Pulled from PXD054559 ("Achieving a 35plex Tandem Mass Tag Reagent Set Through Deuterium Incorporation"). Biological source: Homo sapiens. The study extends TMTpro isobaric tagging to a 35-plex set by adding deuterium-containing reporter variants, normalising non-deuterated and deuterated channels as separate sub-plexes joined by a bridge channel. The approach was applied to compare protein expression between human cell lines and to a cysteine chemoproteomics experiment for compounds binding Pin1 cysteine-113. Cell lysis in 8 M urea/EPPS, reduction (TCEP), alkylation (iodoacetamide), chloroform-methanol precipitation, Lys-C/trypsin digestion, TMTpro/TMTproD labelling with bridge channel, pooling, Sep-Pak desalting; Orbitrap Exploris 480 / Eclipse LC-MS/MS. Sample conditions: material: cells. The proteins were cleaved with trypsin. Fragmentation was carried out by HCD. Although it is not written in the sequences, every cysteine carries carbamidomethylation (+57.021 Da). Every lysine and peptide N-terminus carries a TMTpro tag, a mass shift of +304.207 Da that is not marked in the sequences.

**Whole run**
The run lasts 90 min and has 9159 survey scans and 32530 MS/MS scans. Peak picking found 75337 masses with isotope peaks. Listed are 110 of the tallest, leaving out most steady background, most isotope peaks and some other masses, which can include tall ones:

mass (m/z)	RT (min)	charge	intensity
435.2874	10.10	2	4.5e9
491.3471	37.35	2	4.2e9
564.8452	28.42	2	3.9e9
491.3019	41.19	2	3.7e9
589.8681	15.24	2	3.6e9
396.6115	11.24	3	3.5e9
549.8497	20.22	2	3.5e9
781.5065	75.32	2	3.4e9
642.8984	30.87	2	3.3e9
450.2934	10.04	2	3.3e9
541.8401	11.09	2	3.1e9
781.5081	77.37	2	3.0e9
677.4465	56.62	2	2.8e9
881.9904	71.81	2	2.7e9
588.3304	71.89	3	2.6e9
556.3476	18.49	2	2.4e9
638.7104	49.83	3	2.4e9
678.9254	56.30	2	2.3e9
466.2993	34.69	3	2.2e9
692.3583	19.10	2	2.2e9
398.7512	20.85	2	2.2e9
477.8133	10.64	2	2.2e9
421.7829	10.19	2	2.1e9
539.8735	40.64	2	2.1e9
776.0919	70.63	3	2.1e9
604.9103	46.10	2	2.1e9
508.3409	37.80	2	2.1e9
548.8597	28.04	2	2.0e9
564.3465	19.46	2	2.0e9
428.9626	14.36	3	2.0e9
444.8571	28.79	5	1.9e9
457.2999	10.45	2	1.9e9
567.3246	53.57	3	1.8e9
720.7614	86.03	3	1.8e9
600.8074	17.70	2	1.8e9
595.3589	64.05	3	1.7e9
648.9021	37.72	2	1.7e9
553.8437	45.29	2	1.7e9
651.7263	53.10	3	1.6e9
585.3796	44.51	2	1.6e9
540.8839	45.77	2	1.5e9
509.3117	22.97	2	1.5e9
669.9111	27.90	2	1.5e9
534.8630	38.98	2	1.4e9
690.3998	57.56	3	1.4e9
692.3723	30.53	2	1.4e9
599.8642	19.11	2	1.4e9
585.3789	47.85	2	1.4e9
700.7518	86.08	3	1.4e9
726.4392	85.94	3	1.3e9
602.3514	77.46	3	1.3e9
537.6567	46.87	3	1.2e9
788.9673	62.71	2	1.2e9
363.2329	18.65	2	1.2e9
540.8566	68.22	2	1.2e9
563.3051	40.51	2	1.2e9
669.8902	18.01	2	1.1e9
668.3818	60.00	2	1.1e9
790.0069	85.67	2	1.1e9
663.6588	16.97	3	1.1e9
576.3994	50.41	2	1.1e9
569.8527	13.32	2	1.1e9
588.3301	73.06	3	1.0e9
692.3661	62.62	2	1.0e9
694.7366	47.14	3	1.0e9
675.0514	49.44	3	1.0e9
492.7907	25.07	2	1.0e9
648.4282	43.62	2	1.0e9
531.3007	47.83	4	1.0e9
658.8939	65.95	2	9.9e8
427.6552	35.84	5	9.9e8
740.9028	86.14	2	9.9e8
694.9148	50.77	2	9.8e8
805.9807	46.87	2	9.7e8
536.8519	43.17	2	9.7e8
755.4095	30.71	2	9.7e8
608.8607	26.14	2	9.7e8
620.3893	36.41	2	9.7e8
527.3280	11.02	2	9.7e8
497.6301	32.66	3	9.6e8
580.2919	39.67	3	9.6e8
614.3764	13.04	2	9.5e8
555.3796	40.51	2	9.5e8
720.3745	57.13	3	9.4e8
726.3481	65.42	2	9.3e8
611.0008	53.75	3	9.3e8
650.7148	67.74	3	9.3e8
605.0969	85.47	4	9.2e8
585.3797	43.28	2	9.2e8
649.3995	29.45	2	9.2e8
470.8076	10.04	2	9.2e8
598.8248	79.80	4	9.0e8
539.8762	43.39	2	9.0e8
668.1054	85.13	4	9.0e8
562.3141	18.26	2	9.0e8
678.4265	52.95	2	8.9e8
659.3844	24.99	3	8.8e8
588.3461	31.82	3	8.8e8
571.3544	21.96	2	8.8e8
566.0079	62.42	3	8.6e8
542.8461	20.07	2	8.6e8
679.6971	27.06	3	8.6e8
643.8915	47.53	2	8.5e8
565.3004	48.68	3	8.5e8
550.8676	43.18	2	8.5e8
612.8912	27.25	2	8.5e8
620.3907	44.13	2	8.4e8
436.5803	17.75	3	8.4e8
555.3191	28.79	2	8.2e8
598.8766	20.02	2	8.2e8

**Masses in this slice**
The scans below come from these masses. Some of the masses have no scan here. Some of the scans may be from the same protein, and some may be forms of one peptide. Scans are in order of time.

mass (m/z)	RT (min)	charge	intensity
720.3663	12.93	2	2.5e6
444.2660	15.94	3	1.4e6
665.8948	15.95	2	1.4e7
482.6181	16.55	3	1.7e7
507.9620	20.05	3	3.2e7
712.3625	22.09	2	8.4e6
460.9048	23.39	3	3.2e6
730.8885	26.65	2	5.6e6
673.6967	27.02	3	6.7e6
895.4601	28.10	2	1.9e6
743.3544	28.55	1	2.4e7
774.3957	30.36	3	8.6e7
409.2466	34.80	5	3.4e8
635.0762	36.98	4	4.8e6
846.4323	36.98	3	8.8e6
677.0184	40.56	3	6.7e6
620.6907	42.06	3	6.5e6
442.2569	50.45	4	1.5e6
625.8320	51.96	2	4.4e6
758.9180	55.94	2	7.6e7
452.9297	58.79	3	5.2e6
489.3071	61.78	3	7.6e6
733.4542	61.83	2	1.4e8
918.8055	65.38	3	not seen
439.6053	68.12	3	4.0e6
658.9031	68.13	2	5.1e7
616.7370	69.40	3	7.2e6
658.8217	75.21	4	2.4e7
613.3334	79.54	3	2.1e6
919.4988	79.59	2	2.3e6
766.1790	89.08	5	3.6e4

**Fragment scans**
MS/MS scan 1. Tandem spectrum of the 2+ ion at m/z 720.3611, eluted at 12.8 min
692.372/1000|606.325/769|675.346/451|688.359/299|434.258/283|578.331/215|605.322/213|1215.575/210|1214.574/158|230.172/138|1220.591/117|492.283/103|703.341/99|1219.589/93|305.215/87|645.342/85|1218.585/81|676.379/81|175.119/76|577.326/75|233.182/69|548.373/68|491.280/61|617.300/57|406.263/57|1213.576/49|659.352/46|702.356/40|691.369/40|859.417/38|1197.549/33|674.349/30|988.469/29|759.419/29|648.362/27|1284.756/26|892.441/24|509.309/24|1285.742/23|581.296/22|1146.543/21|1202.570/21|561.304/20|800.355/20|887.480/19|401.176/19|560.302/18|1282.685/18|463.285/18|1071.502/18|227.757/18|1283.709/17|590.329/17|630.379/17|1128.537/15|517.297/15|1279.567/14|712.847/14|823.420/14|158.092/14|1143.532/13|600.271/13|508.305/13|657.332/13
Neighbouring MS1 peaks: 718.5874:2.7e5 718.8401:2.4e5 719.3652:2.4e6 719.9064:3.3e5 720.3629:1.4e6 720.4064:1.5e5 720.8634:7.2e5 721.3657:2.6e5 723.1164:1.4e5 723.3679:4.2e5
Hits:
1) M(ox)ELEQANER, probable
Protein: Chromodomain Y-like protein (CDYL, Q9Y232)
Annotated peaks:
m/z 158.092: y1-NH3
m/z 175.119: y1
m/z 305.215: intact tag
m/z 401.176: y3-NH3
m/z 517.297: b2-CH4SO
m/z 581.296: b2
m/z 600.271: y5-NH3
m/z 617.300: y5
m/z 630.379: b3-CH4SO
m/z 688.359: parent-CH4SO++
m/z 759.419: b4-CH4SO
m/z 823.420: b4
m/z 887.480: b5-CH4SO
m/z 988.469: y8

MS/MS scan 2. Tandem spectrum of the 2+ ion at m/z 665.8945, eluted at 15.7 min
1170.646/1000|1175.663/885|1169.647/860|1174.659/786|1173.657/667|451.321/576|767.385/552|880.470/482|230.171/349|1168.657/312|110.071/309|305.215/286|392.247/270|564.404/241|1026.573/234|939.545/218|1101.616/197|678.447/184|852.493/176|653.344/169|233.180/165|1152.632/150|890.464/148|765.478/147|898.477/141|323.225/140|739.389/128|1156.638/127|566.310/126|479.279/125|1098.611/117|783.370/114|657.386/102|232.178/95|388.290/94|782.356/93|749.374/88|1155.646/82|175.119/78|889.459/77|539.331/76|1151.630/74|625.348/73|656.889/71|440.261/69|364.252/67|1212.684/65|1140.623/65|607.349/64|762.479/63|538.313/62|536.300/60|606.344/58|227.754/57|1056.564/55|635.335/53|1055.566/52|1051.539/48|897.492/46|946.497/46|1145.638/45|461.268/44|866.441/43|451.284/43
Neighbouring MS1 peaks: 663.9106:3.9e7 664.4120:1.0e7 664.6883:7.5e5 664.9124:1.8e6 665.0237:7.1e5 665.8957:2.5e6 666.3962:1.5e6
Hits:
1) SSSSNLK, confident
Protein: Cullin-associated NEDD8-dissociated protein 1 (CAND1, Q86VP6) (or a close relative)
Annotated peaks:
m/z 305.215: intact tag
m/z 364.252: a1
m/z 392.247: b1
m/z 451.284: a2
m/z 451.321: y1
m/z 461.268: b2-H2O
m/z 479.279: b2
m/z 538.313: a3
m/z 564.404: y2
m/z 566.310: b3
m/z 625.348: a4
m/z 635.335: b4-H2O
m/z 653.344: b4
m/z 656.889: parent-H2O++
m/z 657.386: parent-NH3++
m/z 678.447: y3
m/z 739.389: a5
m/z 749.374: b5-H2O
m/z 765.478: y4
m/z 767.385: b5
m/z 880.470: b6
m/z 939.545: y6

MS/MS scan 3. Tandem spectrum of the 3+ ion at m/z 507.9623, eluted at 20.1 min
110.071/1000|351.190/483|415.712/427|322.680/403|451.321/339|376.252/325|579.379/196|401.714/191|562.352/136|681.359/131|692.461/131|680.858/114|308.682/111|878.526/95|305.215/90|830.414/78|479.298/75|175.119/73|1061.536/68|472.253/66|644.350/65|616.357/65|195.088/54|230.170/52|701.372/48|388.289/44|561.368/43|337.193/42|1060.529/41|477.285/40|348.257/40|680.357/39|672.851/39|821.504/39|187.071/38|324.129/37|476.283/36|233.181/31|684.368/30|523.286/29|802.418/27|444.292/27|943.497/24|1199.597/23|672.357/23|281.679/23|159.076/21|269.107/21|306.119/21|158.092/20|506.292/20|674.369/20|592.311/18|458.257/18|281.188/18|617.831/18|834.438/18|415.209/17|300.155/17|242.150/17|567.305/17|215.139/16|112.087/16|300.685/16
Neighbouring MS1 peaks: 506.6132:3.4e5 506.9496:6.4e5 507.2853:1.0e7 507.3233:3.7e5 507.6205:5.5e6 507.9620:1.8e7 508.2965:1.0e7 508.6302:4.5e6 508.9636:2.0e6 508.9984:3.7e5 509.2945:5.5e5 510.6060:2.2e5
Hits:
1) AMHGELQK, confident
Protein: DNA-dependent protein kinase catalytic subunit (PRKDC, P78527)
Annotated peaks:
m/z 110.071: immonium H
m/z 159.076: int(GE-CO)
m/z 187.071: int(GE)
m/z 195.088: int(HG)
m/z 242.150: int(LQ)
m/z 269.107: int(MH)
m/z 281.679: y2-NH3++
m/z 300.155: int(GEL)
m/z 305.215: intact tag
m/z 306.119: int(HGE-H2O)
m/z 322.680: b3++
m/z 324.129: int(HGE)
m/z 348.257: a1
m/z 351.190: b4++
m/z 376.252: b1
m/z 415.712: b5++
m/z 451.321: y1
m/z 472.253: b6++
m/z 479.298: a2
m/z 561.368: y2-H2O
m/z 562.352: y2-NH3
m/z 579.379: y2
m/z 616.357: a3
m/z 644.350: b3
m/z 692.461: y3
m/z 701.372: b4
m/z 802.418: a5
m/z 821.504: y4
m/z 830.414: b5
m/z 878.526: y5
m/z 943.497: b6

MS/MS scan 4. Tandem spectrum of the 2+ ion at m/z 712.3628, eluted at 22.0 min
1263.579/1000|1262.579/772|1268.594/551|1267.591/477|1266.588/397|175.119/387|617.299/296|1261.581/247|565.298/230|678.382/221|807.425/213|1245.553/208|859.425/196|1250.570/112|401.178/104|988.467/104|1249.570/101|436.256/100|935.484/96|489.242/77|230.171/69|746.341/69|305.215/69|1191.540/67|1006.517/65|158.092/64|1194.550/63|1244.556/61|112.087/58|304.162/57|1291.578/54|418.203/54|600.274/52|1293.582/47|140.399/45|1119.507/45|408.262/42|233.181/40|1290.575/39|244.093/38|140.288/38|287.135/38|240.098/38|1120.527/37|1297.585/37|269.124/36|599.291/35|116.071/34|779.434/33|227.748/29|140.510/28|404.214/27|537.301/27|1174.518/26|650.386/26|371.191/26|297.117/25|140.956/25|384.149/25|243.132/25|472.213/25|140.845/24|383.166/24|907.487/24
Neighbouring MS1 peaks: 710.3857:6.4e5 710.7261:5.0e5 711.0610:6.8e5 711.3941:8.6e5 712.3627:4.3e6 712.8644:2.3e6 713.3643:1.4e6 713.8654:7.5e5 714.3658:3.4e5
Compared with scan 1, the neutral mass is about 16.00 Da lighter. Recurring here: that scan's y1, y5 and y8. Shifted by that mass: that scan's b2 to 565.298, b4 to 807.425.
Hits:
1) MELEQANER, confident
Protein: Chromodomain Y-like protein (CDYL, Q9Y232)
Annotated peaks:
m/z 112.087: immonium R-NH3
m/z 158.092: y1-NH3
m/z 175.119: y1
m/z 287.135: y2-NH3
m/z 304.162: y2
m/z 305.215: intact tag
m/z 371.191: int(LEQ)
m/z 401.178: y3-NH3
m/z 408.262: a1
m/z 418.203: y3
m/z 436.256: b1
m/z 472.213: y4-NH3
m/z 489.242: y4
m/z 537.301: a2
m/z 565.298: b2
m/z 599.291: y5-H2O
m/z 600.274: y5-NH3
m/z 617.299: y5
m/z 650.386: a3
m/z 678.382: b3
m/z 746.341: y6
m/z 779.434: a4
m/z 807.425: b4
m/z 859.425: y7
m/z 907.487: a5
m/z 935.484: b5
m/z 988.467: y8
m/z 1006.517: b6

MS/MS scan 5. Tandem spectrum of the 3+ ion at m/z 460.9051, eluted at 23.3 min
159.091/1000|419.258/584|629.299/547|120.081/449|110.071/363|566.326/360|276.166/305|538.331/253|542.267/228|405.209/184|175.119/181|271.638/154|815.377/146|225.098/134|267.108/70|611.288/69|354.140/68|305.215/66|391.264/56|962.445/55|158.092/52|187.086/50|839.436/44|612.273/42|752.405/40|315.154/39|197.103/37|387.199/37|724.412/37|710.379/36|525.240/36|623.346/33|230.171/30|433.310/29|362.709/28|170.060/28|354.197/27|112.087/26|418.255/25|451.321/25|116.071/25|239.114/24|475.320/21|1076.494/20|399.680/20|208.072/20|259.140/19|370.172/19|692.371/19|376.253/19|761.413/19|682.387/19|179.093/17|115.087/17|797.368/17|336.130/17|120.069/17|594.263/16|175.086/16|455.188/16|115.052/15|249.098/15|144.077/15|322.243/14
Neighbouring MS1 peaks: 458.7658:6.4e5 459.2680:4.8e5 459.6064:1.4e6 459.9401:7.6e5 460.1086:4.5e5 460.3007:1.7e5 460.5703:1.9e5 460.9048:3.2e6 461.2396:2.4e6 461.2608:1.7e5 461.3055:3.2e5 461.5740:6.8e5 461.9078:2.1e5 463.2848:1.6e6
Hits:
1) NFWSHETR, confident
Protein: DNA-dependent protein kinase catalytic subunit (PRKDC, P78527)
Annotated peaks:
m/z 110.071: immonium H
m/z 112.087: immonium R-NH3
m/z 120.081: immonium F
m/z 158.092: y1-NH3
m/z 159.091: immonium W
m/z 175.119: y1
m/z 197.103: int(SH-CO)
m/z 225.098: int(SH)
m/z 239.114: int(HE-CO)
m/z 249.098: int(HE-H2O)
m/z 259.140: y2-NH3
m/z 267.108: int(HE)
m/z 271.638: y4++
m/z 276.166: y2
m/z 305.215: intact tag
m/z 315.154: y5++
m/z 336.130: int(SHE-H2O)
m/z 354.140: int(SHE)
m/z 387.199: y3-H2O
m/z 391.264: a1
m/z 399.680: y6-NH3++
m/z 405.209: y3
m/z 419.258: b1
m/z 455.188: int(SHET)
m/z 525.240: y4-NH3
m/z 538.331: a2
m/z 542.267: y4
m/z 566.326: b2
m/z 611.288: y5-H2O
m/z 612.273: y5-NH3
m/z 629.299: y5
m/z 724.412: a3
m/z 752.405: b3
m/z 797.368: y6-H2O
m/z 815.377: y6
m/z 839.436: b4
m/z 962.445: y7

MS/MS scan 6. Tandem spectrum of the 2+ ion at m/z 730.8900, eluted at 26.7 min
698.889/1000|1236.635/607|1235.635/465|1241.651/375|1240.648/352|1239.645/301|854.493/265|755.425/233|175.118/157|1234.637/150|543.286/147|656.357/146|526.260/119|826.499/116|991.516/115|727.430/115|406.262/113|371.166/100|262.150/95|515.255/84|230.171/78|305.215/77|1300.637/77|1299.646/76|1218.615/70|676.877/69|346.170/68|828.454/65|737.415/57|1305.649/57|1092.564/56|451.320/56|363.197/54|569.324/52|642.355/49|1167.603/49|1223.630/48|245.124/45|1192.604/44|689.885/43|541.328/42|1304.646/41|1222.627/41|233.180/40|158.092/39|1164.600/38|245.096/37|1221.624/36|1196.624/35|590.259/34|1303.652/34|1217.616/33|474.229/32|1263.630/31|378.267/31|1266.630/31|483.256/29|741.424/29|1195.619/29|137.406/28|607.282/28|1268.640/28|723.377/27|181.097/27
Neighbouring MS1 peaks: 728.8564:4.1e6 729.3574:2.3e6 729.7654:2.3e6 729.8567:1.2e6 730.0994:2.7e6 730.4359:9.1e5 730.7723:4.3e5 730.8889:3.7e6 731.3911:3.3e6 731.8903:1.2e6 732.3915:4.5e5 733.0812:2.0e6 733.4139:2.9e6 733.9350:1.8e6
Hits:
1) TYSVVPM(ox)TSR, confident
Protein: DNA-dependent protein kinase catalytic subunit (PRKDC, P78527)
Annotated peaks:
m/z 158.092: y1-NH3
m/z 175.118: y1
m/z 245.124: y2-NH3
m/z 262.150: y2
m/z 305.215: intact tag
m/z 346.170: y3-NH3
m/z 363.197: y3
m/z 378.267: a1
m/z 406.262: b1
m/z 541.328: a2
m/z 543.286: y5-CH4SO
m/z 569.324: b2
m/z 590.259: y5-NH3
m/z 607.282: y5
m/z 642.355: y6-CH4SO
m/z 656.357: b3
m/z 698.889: parent-CH4SO++
m/z 727.430: a4
m/z 737.415: b4-H2O
m/z 741.424: y7-CH4SO
m/z 755.425: b4
m/z 826.499: a5
m/z 828.454: y8-CH4SO
m/z 854.493: b5
m/z 991.516: y9-CH4SO
m/z 1268.640: b9-H2O

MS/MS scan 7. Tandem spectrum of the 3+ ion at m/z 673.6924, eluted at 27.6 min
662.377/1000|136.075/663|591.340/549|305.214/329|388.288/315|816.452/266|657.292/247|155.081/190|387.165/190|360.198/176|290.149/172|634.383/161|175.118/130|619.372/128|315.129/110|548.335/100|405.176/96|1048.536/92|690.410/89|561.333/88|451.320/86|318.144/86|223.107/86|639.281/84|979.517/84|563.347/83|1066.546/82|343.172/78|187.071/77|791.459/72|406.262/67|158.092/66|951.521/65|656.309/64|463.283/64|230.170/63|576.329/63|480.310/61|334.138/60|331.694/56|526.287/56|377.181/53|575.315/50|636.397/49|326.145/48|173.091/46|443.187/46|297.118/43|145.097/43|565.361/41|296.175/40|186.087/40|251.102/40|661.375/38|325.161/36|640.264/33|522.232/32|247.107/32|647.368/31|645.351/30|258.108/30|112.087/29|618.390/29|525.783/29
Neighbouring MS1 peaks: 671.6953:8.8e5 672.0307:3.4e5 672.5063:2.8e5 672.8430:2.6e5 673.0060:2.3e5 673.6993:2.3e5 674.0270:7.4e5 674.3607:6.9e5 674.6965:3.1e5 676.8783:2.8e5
Hits:
1) TGQAPGYSYT(-h2o)AANK, likely
2) TGQAPGYS(-h2o)YTAANK, unlikely
Positional isomers that this scan does not fully resolve.
Protein: Cytochrome c (CYCS, P99999)
Annotated peaks under the best match:
m/z 136.075: immonium Y
m/z 155.081: int(PG)
m/z 158.092: int(GQ-CO)
m/z 186.087: int(GQ)
m/z 223.107: int(YS-CO)
m/z 247.107: int(YT(-h2o))
m/z 251.102: int(YS)
m/z 305.214: intact tag
m/z 318.144: int(PGY)
m/z 334.138: int(SYT(-h2o))
m/z 405.176: int(PGYS)
m/z 406.262: b1
m/z 451.320: y1
m/z 463.283: b2
m/z 548.335: y2-NH3
m/z 563.347: a3
m/z 565.361: y2
m/z 591.340: b3
m/z 618.390: y3-H2O
m/z 619.372: y3-NH3
m/z 634.383: a4
m/z 636.397: y3
m/z 645.351: b4-NH3
m/z 662.377: b4
m/z 690.410: y4-NH3
m/z 816.452: b6
m/z 951.521: a7
m/z 979.517: b7
m/z 1048.536: b8-H2O
m/z 1066.546: b8

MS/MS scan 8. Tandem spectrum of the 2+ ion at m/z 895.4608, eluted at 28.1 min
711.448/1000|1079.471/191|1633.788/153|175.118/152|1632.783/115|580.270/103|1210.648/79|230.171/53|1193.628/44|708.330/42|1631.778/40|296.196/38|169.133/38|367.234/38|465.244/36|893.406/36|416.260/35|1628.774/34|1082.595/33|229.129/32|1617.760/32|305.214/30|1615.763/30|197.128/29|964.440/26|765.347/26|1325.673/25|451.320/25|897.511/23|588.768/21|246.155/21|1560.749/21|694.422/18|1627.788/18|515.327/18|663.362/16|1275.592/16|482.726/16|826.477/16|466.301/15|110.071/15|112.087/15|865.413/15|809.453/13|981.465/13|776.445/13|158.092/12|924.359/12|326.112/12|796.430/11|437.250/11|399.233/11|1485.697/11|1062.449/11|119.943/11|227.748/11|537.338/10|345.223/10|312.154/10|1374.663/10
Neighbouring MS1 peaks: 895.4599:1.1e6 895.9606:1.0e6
Hits:
1) CDQGQADPVVAVAR, confident
Protein: Huntingtin (HTT, P42858)
Annotated peaks:
m/z 112.087: immonium R-NH3
m/z 158.092: y1-NH3
m/z 169.133: int(PV-CO)
m/z 175.118: y1
m/z 197.128: int(PV)
m/z 229.129: y2-NH3
m/z 246.155: y2
m/z 296.196: int(PVV)
m/z 305.214: intact tag
m/z 312.154: int(DPV)
m/z 345.223: y3
m/z 367.234: int(PVVA)
m/z 399.233: y4-NH3
m/z 416.260: y4
m/z 437.250: a1
m/z 465.244: b1
m/z 466.301: int(PVVAV)
m/z 515.327: y5
m/z 537.338: int(PVVAVA)
m/z 580.270: b2
m/z 694.422: y7-NH3
m/z 708.330: b3
m/z 711.448: y7
m/z 765.347: b4
m/z 809.453: y8-NH3
m/z 826.477: y8
m/z 865.413: a5
m/z 893.406: b5
m/z 897.511: y9
m/z 964.440: b6
m/z 1062.449: b7-NH3
m/z 1079.471: b7
m/z 1082.595: y11
m/z 1193.628: y12-NH3
m/z 1210.648: y12
m/z 1275.592: b9
m/z 1325.673: y13
m/z 1374.663: b10

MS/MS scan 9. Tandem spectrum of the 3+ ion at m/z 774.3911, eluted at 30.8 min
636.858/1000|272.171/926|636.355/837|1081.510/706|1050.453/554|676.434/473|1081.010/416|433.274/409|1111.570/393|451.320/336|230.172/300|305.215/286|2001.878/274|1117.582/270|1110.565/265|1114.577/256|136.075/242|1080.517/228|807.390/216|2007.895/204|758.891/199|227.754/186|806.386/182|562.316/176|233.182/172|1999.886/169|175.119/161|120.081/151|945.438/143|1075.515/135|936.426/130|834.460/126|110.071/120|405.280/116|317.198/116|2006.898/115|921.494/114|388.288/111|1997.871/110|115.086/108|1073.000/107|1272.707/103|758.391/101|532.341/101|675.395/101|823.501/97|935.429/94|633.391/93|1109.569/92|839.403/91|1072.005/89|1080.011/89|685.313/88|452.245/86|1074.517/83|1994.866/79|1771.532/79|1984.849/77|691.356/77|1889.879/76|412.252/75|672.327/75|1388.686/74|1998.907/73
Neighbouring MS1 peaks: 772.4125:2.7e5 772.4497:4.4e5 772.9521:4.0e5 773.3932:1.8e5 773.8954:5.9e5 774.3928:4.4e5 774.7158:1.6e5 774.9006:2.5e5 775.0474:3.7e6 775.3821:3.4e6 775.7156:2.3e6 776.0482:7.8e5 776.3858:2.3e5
Hits:
1) QEEDEDYREFPQK, confident
Protein: Zinc finger protein 512 (ZNF512, Q96ME7)
Annotated peaks:
m/z 120.081: immonium F
m/z 136.075: immonium Y
m/z 305.215: intact tag
m/z 405.280: a1
m/z 412.252: y4++
m/z 433.274: b1
m/z 451.320: y1
m/z 562.316: b2
m/z 636.355: y7++
m/z 636.858: y7++ isotope
m/z 676.434: y3
m/z 685.313: b8++
m/z 691.356: b3
m/z 758.391: y9++
m/z 806.386: b4
m/z 807.390: y10-NH3++
m/z 823.501: y4
m/z 935.429: b5
m/z 936.426: y12-NH3++
m/z 1050.453: b6
Probably co-isolated: QVTSNSLSGTQEDGLDDPR (3+), giving y1 175.119, y2 272.171, b2 532.341, b3 633.391, y6 672.327, b5 834.460, b6 921.494

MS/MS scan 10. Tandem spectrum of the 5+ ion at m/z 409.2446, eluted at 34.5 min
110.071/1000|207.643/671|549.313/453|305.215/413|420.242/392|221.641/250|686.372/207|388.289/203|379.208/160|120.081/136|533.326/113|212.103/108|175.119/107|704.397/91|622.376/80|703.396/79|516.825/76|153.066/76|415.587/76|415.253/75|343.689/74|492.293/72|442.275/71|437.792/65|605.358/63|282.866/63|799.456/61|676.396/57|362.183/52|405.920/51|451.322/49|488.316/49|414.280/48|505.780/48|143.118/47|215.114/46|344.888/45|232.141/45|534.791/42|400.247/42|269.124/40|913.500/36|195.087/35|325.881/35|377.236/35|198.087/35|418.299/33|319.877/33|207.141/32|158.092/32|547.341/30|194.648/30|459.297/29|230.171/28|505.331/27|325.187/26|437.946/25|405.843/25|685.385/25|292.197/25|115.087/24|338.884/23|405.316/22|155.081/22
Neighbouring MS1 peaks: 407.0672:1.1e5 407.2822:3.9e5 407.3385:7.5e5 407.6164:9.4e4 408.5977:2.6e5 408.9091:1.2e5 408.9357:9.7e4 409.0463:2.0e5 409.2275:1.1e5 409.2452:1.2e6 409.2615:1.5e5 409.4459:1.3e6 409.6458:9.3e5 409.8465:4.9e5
Hits:
1) HKTGPNLHGLFGR, confident
Protein: Cytochrome c (CYCS, P99999)
Annotated peaks:
m/z 110.071: immonium H
m/z 120.081: immonium F
m/z 155.081: int(GP)
m/z 158.092: y1-NH3
m/z 175.119: y1
m/z 195.087: int(HG)
m/z 212.103: int(PN)
m/z 215.114: y2-NH3
m/z 221.641: b1++
m/z 232.141: y2
m/z 269.124: int(GPN)
m/z 292.197: b2+++
m/z 305.215: intact tag
m/z 325.187: int(PNL)
m/z 325.881: b3+++
m/z 343.689: y6++
m/z 344.888: b4+++
m/z 362.183: y3-NH3
m/z 377.236: b5+++
m/z 379.208: y3
m/z 405.843: parent-NH3^5
m/z 414.280: a1
m/z 415.253: b6+++
m/z 415.587: b6+++ isotope
m/z 437.792: b2++
m/z 442.275: b1
m/z 488.316: b3++
m/z 492.293: y4
m/z 505.780: y9++
m/z 516.825: b4++
m/z 549.313: y5
m/z 622.376: b6++
m/z 686.372: y6
m/z 799.456: y7
m/z 913.500: y8

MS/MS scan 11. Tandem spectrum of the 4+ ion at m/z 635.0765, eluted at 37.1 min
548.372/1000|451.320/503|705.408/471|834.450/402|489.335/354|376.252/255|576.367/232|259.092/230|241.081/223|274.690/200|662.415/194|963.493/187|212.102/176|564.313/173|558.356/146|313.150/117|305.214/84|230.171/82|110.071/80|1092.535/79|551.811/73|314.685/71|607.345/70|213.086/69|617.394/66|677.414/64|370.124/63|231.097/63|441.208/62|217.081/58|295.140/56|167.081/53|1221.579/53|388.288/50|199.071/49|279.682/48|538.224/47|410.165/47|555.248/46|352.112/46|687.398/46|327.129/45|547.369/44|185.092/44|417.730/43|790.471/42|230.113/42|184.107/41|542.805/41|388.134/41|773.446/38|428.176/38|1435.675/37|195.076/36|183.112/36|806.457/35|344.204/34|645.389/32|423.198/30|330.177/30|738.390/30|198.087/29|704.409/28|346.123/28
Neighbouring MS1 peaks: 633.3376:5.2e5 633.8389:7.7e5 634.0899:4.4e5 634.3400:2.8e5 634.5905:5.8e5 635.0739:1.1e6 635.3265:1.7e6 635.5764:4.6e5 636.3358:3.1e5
Hits:
1) AISEEEEEVDPNTQNPK, confident
Protein: Huntingtin (HTT, P42858)
Annotated peaks:
m/z 184.107: int(PN-CO)
m/z 185.092: int(DP-CO)
m/z 199.071: int(SE-H2O)
m/z 212.102: int(PN)
m/z 213.086: int(DP)
m/z 217.081: int(SE)
m/z 230.113: int(TQ)
m/z 231.097: int(EE-CO)
m/z 241.081: int(EE-H2O)
m/z 259.092: int(EE)
m/z 274.690: y2++
m/z 295.140: int(PNT-H2O)
m/z 305.214: intact tag
m/z 313.150: int(PNT)
m/z 327.129: int(DPN)
m/z 346.123: int(SEE)
m/z 370.124: int(EEE-H2O)
m/z 376.252: b1
m/z 388.134: int(EEE)
m/z 428.176: int(DPNT)
m/z 441.208: int(PNTQ)
m/z 451.320: y1
m/z 489.335: b2
m/z 542.805: y7-H2O++
m/z 548.372: y2
m/z 551.811: y7++
m/z 555.248: int(PNTQN)
m/z 558.356: b3-H2O
m/z 576.367: b3
m/z 645.389: y3-NH3
m/z 662.415: y3
m/z 677.414: a4
m/z 687.398: b4-H2O
m/z 705.408: b4
m/z 773.446: y4-NH3
m/z 790.471: y4
m/z 806.457: a5
m/z 834.450: b5
m/z 963.493: b6
m/z 1092.535: b7
m/z 1221.579: b8
m/z 1435.675: b10

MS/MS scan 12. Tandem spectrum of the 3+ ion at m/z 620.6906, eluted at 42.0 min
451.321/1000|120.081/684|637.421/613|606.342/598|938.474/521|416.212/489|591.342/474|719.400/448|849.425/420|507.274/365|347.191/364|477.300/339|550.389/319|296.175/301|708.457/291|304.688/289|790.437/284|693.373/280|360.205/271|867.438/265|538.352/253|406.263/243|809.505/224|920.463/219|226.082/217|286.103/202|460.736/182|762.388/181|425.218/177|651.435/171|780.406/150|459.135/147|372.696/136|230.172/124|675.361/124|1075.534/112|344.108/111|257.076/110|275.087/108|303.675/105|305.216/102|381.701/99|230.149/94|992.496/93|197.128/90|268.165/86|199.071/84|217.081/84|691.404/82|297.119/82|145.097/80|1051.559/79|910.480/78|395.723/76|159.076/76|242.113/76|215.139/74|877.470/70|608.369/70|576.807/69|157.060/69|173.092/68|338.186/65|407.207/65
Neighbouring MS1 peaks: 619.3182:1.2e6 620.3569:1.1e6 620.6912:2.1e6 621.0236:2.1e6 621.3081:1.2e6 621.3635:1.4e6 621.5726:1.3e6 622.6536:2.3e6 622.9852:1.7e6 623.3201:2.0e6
Hits:
1) SDVSSSALTASVK, confident
Protein: Huntingtin (HTT, P42858)
Annotated peaks:
m/z 145.097: int(TA-CO)
m/z 159.076: int(SA)
m/z 173.092: int(TA)
m/z 197.128: int(LT-H2O)
m/z 215.139: int(LT)
m/z 305.216: intact tag
m/z 451.321: y1
m/z 507.274: b2
m/z 550.389: y2
m/z 606.342: b3
m/z 637.421: y3
m/z 675.361: b4-H2O
m/z 693.373: b4
m/z 708.457: y4
m/z 780.406: b5
m/z 809.505: y5
m/z 849.425: b6-H2O
m/z 867.438: b6
m/z 910.480: a7
m/z 920.463: b7-H2O
m/z 938.474: b7
m/z 1051.559: b8

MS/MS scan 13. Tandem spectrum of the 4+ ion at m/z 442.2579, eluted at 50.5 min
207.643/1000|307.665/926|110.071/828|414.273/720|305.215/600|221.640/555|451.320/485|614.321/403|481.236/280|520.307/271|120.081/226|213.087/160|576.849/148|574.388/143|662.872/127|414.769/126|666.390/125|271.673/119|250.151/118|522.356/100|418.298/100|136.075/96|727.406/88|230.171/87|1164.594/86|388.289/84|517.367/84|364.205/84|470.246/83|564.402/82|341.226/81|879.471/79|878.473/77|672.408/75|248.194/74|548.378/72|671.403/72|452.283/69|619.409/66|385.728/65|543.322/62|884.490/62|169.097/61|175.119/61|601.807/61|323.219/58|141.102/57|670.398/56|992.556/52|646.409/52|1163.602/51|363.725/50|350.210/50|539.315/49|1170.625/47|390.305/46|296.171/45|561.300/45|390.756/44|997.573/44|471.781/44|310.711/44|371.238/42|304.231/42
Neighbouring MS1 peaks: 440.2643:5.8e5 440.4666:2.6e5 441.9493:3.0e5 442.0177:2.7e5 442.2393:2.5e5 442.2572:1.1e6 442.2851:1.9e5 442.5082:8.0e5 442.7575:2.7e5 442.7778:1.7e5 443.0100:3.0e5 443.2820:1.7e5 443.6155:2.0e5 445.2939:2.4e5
Hits:
1) HGDLPDIQIK, carrying a sodium ion in place of a proton (+21.982 Da) at an undetermined site, probable
Protein: DNA-dependent protein kinase catalytic subunit (PRKDC, P78527)
Annotated peaks:
m/z 110.071: immonium H
m/z 221.640: b1++
m/z 250.151: b2++
m/z 305.215: intact tag
m/z 307.665: b3++
m/z 364.205: b4++
m/z 414.273: a1
m/z 451.320: y1
m/z 471.781: y5++
m/z 481.236: b6++
m/z 520.307: y6++
m/z 564.402: y2
m/z 576.849: y7++
m/z 601.807: b8++
m/z 614.321: b3
m/z 662.872: y9++
m/z 727.406: b4

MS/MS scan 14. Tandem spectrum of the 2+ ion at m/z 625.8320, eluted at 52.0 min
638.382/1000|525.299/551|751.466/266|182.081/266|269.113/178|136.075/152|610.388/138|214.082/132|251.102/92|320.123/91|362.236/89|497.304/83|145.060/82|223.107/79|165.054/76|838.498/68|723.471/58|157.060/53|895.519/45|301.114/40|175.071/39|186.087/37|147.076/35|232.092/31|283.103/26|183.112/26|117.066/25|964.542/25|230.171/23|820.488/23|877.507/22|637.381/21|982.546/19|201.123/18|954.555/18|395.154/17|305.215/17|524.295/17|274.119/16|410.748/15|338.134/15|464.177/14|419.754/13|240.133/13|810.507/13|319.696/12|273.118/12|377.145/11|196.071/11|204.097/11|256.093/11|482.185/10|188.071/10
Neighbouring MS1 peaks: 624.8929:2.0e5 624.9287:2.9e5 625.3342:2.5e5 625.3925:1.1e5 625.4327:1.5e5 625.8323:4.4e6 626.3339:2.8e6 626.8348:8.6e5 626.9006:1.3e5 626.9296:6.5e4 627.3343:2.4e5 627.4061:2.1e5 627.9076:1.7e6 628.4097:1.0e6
Hits:
1) GYLISGSSY, confident
Protein: Cullin-associated NEDD8-dissociated protein 1 (CAND1, Q86VP6)
Annotated peaks:
m/z 117.066: int(SG-CO)
m/z 136.075: immonium Y
m/z 145.060: int(SG)
m/z 147.076: int(SS-CO)
m/z 157.060: int(SS-H2O)
m/z 175.071: int(SS)
m/z 182.081: y1
m/z 183.112: int(IS-H2O)
m/z 201.123: int(IS)
m/z 214.082: int(SGS-H2O)
m/z 232.092: int(SGS)
m/z 251.102: y2-H2O
m/z 269.113: y2
m/z 305.215: intact tag
m/z 338.134: y3-H2O
m/z 362.236: b1
m/z 395.154: y4-H2O
m/z 482.185: y5-H2O
m/z 497.304: a2
m/z 525.299: b2
m/z 610.388: a3
m/z 638.382: b3
m/z 723.471: a4
m/z 751.466: b4
m/z 810.507: a5
m/z 820.488: b5-H2O
m/z 838.498: b5
m/z 877.507: b6-H2O
m/z 895.519: b6
m/z 954.555: a7
m/z 964.542: b7-H2O
m/z 982.546: b7

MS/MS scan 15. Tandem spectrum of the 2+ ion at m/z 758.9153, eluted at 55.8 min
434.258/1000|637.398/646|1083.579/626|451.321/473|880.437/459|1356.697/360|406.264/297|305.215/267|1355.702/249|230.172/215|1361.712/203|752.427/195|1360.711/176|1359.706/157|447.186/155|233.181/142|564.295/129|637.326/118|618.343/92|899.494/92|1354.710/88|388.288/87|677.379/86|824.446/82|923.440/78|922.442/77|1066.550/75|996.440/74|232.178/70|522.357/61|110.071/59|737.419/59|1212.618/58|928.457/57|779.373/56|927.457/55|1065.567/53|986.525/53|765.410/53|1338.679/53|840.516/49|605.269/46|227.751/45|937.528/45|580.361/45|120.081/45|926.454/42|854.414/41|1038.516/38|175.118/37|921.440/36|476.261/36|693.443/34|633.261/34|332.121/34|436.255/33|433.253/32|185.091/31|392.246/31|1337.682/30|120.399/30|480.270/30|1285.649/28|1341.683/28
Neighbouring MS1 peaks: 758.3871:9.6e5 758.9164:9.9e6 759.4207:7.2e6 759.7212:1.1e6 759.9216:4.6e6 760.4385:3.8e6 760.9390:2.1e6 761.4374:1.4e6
Hits:
1) EPSFDWK, confident
Protein: DNA-dependent protein kinase catalytic subunit (PRKDC, P78527)
Annotated peaks:
m/z 120.081: immonium F
m/z 185.091: int(PS)
m/z 305.215: intact tag
m/z 406.264: a1
m/z 434.258: b1
m/z 447.186: int(PSFD)
m/z 451.321: y1
m/z 618.343: b3
m/z 637.398: y2
m/z 737.419: a4
m/z 752.427: y3
m/z 765.410: b4
m/z 880.437: b5
m/z 899.494: y4
m/z 986.525: y5
m/z 1065.567: y6-H2O
m/z 1066.550: y6-NH3
m/z 1083.579: y6

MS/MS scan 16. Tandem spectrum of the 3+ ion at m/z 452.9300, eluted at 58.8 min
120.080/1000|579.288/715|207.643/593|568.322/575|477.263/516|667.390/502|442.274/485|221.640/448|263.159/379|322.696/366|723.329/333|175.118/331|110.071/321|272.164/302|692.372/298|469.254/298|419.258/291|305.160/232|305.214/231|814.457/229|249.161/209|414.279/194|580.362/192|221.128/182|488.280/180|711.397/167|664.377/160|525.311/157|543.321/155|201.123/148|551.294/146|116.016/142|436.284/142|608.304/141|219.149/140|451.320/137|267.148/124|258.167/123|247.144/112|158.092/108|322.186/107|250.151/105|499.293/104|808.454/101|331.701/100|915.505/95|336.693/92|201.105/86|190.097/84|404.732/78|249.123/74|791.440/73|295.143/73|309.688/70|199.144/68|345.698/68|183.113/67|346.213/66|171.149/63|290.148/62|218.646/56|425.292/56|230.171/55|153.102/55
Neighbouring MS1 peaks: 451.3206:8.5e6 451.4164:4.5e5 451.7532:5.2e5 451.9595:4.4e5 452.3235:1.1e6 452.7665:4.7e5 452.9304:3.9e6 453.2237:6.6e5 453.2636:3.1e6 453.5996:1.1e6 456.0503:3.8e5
Hits:
1) HTFVVFFR, confident
Protein: Fanconi anemia group D2 protein (FANCD2, Q9BXW9)
Annotated peaks:
m/z 110.071: immonium H
m/z 120.080: immonium F
m/z 158.092: y1-NH3
m/z 171.149: int(VV-CO)
m/z 175.118: y1
m/z 199.144: int(VV)
m/z 219.149: int(FV-CO)
m/z 221.128: int(TF-CO)
m/z 221.640: b1++
m/z 247.144: int(FV)
m/z 249.123: int(TF)
m/z 263.159: b2-H2O++
m/z 267.148: int(FF-CO)
m/z 272.164: b2++
m/z 295.143: int(FF)
m/z 305.160: y2-NH3
m/z 305.214: intact tag
m/z 322.186: y2
m/z 336.693: b3-H2O++
m/z 345.698: b3++
m/z 346.213: int(FVV)
m/z 414.279: a1
m/z 442.274: b1
m/z 469.254: y3
m/z 525.311: b2-H2O
m/z 543.321: b2
m/z 551.294: y4-NH3
m/z 568.322: y4
m/z 667.390: y5
m/z 814.457: y6
m/z 915.505: y7

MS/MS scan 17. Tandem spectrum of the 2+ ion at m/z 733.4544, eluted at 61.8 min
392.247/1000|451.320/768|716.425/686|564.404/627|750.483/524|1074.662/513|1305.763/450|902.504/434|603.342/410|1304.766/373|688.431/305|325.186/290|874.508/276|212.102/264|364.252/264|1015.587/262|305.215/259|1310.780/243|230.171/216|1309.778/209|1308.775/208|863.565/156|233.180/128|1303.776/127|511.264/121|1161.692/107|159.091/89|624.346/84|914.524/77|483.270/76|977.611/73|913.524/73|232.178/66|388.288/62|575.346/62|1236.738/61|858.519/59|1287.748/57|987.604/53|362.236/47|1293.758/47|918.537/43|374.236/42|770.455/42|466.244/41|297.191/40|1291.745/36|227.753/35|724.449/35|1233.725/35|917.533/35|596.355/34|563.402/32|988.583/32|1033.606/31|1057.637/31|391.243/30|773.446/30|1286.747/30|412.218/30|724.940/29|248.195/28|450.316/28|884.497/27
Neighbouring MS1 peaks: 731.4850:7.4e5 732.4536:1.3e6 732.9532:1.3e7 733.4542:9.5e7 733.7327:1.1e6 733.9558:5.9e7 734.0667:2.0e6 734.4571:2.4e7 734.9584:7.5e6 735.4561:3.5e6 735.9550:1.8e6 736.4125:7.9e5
Hits:
1) SPNLWLK, confident
Protein: DNA-dependent protein kinase catalytic subunit (PRKDC, P78527)
Annotated peaks:
m/z 159.091: immonium W
m/z 212.102: int(PN)
m/z 305.215: intact tag
m/z 325.186: int(PNL)
m/z 364.252: a1
m/z 392.247: b1
m/z 451.320: y1
m/z 511.264: int(PNLW)
m/z 564.404: y2
m/z 575.346: a3
m/z 603.342: b3
m/z 624.346: int(PNLWL)
m/z 688.431: a4
m/z 716.425: b4
m/z 724.449: parent-H2O++
m/z 724.940: parent-NH3++
m/z 750.483: y3
m/z 863.565: y4
m/z 874.508: a5
m/z 884.497: b5-H2O
m/z 902.504: b5
m/z 977.611: y5
m/z 1015.587: b6
m/z 1057.637: y6-NH3
m/z 1074.662: y6

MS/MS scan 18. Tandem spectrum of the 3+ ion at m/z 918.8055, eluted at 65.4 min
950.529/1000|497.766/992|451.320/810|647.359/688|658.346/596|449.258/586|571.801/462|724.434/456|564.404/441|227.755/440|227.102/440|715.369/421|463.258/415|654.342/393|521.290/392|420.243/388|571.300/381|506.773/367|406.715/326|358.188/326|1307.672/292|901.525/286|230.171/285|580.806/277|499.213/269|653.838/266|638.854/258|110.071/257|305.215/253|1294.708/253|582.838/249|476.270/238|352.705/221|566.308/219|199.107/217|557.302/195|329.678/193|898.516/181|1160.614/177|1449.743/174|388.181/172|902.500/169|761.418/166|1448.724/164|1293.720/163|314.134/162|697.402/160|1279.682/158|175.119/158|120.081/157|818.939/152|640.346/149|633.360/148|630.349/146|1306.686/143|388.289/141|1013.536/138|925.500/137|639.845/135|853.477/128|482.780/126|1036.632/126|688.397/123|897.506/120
Hits:
1) SEHGPISFFPESGQPECLK, confident
Protein: Zinc finger protein 512 (ZNF512, Q96ME7)
Annotated peaks:
m/z 110.071: immonium H
m/z 120.081: immonium F
m/z 199.107: int(PE-CO)
m/z 227.102: int(PE)
m/z 305.215: intact tag
m/z 314.134: int(PES)
m/z 329.678: b3++
m/z 358.188: b4++
m/z 406.715: b5++
m/z 451.320: y1
m/z 463.258: b6++
m/z 497.766: b7-H2O++
m/z 499.213: int(PESGQ)
m/z 506.773: b7++
m/z 521.290: b2
m/z 564.404: y2
m/z 571.300: b8-H2O++
m/z 571.801: b8-H2O++ isotope
m/z 630.349: a3
m/z 653.838: b9++
m/z 654.342: b9++ isotope
m/z 658.346: b3
m/z 715.369: b4
m/z 724.434: y3
m/z 853.477: y4
m/z 897.506: a6
m/z 925.500: b6
m/z 950.529: y5
m/z 1306.686: b9
m/z 1448.724: y10

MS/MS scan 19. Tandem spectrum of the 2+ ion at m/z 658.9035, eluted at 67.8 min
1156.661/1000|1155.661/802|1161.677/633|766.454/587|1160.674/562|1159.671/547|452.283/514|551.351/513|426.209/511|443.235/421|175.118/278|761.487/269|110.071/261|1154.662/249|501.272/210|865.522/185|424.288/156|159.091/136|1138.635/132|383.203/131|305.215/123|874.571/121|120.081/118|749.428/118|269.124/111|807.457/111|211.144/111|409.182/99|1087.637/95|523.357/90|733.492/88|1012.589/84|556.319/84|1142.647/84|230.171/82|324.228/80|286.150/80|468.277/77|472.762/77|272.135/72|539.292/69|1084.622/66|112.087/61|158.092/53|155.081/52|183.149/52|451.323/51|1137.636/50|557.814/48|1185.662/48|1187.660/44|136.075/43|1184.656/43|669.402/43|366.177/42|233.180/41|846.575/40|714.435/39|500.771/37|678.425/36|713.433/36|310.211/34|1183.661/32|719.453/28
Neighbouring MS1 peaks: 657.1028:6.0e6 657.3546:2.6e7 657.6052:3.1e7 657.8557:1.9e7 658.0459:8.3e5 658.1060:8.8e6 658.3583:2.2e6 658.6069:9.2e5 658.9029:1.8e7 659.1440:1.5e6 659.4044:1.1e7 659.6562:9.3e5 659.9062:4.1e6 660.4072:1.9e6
Hits:
1) FVPLLPGNR, confident
Protein: DNA-dependent protein kinase catalytic subunit (PRKDC, P78527)
Annotated peaks:
m/z 112.087: immonium R-NH3
m/z 120.081: immonium F
m/z 158.092: y1-NH3
m/z 175.118: y1
m/z 269.124: int(PGN)
m/z 272.135: y2-NH3
m/z 305.215: intact tag
m/z 310.211: int(VPL)
m/z 324.228: int(PLL)
m/z 424.288: a1
m/z 426.209: y4-NH3
m/z 443.235: y4
m/z 452.283: b1
m/z 523.357: a2
m/z 539.292: y5-NH3
m/z 551.351: b2
m/z 556.319: y5
m/z 669.402: y6
m/z 733.492: a4
m/z 749.428: y7-NH3
m/z 761.487: b4
m/z 766.454: y7
m/z 846.575: a5
m/z 865.522: y8
m/z 874.571: b5

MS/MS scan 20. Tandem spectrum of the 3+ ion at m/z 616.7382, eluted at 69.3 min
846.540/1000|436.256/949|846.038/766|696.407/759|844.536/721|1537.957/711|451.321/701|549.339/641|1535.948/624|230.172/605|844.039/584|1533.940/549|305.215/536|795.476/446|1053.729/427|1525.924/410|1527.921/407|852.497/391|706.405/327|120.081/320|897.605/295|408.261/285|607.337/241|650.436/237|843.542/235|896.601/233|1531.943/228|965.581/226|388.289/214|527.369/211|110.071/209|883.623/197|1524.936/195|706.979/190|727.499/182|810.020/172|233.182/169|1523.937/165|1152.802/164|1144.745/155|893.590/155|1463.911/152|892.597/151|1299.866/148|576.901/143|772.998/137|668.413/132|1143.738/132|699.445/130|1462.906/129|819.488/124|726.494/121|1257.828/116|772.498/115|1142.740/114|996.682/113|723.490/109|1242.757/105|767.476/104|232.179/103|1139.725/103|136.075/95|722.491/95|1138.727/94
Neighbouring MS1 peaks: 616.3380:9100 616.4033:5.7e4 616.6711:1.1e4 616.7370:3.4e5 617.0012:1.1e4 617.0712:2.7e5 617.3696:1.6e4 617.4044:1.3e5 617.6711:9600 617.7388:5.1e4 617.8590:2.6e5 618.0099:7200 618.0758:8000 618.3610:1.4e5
Hits:
1) MIFVGIKK, confident
Protein: Cytochrome c (CYCS, P99999)
Annotated peaks:
m/z 120.081: immonium F
m/z 305.215: intact tag
m/z 408.261: a1
m/z 436.256: b1
m/z 451.321: y1
m/z 527.369: y4++
m/z 549.339: b2
m/z 576.901: y5++
m/z 650.436: y6++
m/z 668.413: a3
m/z 696.407: b3
m/z 699.445: b7++
m/z 706.979: y7++
m/z 767.476: a4
m/z 795.476: b4
m/z 852.497: b5
m/z 883.623: y2
m/z 965.581: b6
m/z 1053.729: y4
m/z 1152.802: y5
m/z 1299.866: y6

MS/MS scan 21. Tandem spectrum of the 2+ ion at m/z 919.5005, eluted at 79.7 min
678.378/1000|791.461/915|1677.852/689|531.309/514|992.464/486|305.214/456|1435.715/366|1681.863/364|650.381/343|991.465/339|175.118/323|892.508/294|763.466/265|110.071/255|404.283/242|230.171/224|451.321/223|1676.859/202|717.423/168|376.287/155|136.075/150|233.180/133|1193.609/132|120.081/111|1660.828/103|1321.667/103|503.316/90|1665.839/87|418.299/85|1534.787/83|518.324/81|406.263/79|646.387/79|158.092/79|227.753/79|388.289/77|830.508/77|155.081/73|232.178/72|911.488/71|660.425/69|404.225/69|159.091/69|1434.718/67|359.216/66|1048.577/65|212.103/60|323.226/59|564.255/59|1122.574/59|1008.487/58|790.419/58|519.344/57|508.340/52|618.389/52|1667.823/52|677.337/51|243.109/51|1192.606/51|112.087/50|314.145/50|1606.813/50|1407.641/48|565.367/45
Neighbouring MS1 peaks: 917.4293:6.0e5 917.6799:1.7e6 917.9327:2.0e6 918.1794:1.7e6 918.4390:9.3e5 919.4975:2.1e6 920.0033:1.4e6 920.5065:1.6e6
Hits:
1) VNQAIW(diox)LLCTGAR, probable
Protein: Small ribosomal subunit protein uS7 (RPS5, P46782)
Annotated peaks:
m/z 112.087: immonium R-NH3
m/z 158.092: y1-NH3
m/z 159.091: immonium W
m/z 175.118: y1
m/z 305.214: intact tag
m/z 376.287: a1
m/z 404.225: y4
m/z 404.283: b1
m/z 518.324: b2
m/z 564.255: y5
m/z 618.389: a3
m/z 646.387: b3
m/z 677.337: y6
m/z 717.423: b4
m/z 790.419: y7
m/z 830.508: b5
m/z 991.465: y8-NH3
m/z 1008.487: y8
m/z 1048.577: b6
m/z 1192.606: y10
m/z 1434.718: y12

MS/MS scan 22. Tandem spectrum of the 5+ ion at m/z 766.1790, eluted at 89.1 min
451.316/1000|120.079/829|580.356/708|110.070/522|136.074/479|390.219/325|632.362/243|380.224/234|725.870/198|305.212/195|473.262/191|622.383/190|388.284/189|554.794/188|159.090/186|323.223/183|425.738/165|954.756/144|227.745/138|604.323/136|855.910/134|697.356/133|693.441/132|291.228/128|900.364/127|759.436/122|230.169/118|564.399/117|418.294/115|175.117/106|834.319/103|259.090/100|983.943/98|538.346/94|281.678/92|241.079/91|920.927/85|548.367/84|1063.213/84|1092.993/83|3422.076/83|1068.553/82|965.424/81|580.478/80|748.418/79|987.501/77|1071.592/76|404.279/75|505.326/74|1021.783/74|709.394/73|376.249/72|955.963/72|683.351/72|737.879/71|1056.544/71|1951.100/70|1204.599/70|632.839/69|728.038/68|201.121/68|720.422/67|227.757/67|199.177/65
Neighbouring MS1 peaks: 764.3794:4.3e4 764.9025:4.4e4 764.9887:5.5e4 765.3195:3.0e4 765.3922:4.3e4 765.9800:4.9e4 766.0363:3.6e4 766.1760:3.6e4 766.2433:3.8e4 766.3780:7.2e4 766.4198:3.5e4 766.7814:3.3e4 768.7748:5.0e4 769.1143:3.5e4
Hits:
1) AFVHWYVGEGMEEGEFSEAREDMAALEK via the M+1 peak, probable
2) AFVHWYVGEGM(ox)EEGEFSEAREDLAALEK via the M+3 peak, unlikely
More than one peptide fits the precursor and some of the fragments.
Protein: Tubulin alpha-1B chain (TUBA1B, P68363) (or a close relative)
Annotated peaks under the best match:
m/z 110.070: immonium H
m/z 120.079: immonium F
m/z 136.074: immonium Y
m/z 159.090: immonium W
m/z 241.079: int(EE-H2O)
m/z 259.090: int(EE)
m/z 281.678: y2-H2O++
m/z 305.212: intact tag
m/z 376.249: b1
m/z 380.224: b4++
m/z 451.316: y1
m/z 473.262: b5++
m/z 554.794: b6++
m/z 580.356: y2
m/z 604.323: b7++
m/z 622.383: b3
m/z 632.839: b8++
m/z 693.441: y3
m/z 697.356: b9++
m/z 725.870: b10++
m/z 759.436: b4
m/z 855.910: b12++

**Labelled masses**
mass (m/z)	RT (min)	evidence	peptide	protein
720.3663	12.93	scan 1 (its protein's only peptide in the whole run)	M(ox)ELEQANER	CDYL (rests on one peptide)
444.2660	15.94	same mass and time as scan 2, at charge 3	SSSSNLK	CAND1 (or a close relative)
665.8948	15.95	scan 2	SSSSNLK	CAND1 (or a close relative)
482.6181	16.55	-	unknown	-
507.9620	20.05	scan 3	AMHGELQK	PRKDC
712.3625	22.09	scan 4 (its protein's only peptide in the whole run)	MELEQANER	CDYL (rests on one peptide)
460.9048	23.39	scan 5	NFWSHETR	PRKDC
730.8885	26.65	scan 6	TYSVVPM(ox)TSR	PRKDC
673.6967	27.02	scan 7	TGQAPGYSYT(-h2o)AANK (site uncertain)	CYCS
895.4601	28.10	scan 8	CDQGQADPVVAVAR	HTT
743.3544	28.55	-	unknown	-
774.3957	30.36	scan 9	QEEDEDYREFPQK	ZNF512
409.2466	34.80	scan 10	HKTGPNLHGLFGR	CYCS
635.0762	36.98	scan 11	AISEEEEEVDPNTQNPK	HTT
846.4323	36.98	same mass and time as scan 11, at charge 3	AISEEEEEVDPNTQNPK	HTT
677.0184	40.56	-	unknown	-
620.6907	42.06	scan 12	SDVSSSALTASVK	HTT
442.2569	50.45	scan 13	HGDLPDIQIK + a sodium ion in place of a proton (+21.982 Da) (site open)	PRKDC
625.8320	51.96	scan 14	GYLISGSSY	CAND1
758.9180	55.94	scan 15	EPSFDWK	PRKDC
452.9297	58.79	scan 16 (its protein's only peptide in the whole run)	HTFVVFFR	FANCD2 (rests on one peptide)
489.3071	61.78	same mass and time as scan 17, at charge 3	SPNLWLK	PRKDC
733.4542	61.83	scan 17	SPNLWLK	PRKDC
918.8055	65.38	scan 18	SEHGPISFFPESGQPECLK	ZNF512
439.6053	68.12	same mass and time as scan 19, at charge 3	FVPLLPGNR	PRKDC
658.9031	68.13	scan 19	FVPLLPGNR	PRKDC
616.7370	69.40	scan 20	MIFVGIKK	CYCS
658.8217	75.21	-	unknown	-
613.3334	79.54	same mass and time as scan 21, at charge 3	VNQAIW(diox)LLCTGAR	RPS5
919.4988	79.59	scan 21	VNQAIW(diox)LLCTGAR	RPS5
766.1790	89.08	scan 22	AFVHWYVGEGMEEGEFSEAREDMAALEK via the M+1 peak	TUBA1B (or a close relative)

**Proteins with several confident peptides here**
- Scans 2 and 14: 2 peptides of Cullin-associated NEDD8-dissociated protein 1 (CAND1, Q86VP6). These scans cover residues 488-494 and 972-980 of its 1230 residues. 1 of the peptides could also come from a close relative.
- Scans 3, 5, 6, 13, 15, 17 and 19: 7 peptides of DNA-dependent protein kinase catalytic subunit (PRKDC, P78527). These scans cover residues 1194-1209, 2523-2530, 2777-2786, 3068-3075, 3790-3799 and 4008-4014 of its 4128 residues.
- Scans 7, 10 and 20: 3 peptides of Cytochrome c (CYCS, P99999). These scans cover residues 27-39, 41-54 and 81-88 of its 105 residues.
- Scans 8, 11 and 12: 3 peptides of Huntingtin (HTT, P42858). These scans cover residues 459-471, 942-955 and 2338-2354 of its 3142 residues.
- Scans 9 and 18: 2 peptides of Zinc finger protein 512 (ZNF512, Q96ME7). These scans cover residues 107-119 and 308-326 of its 567 residues.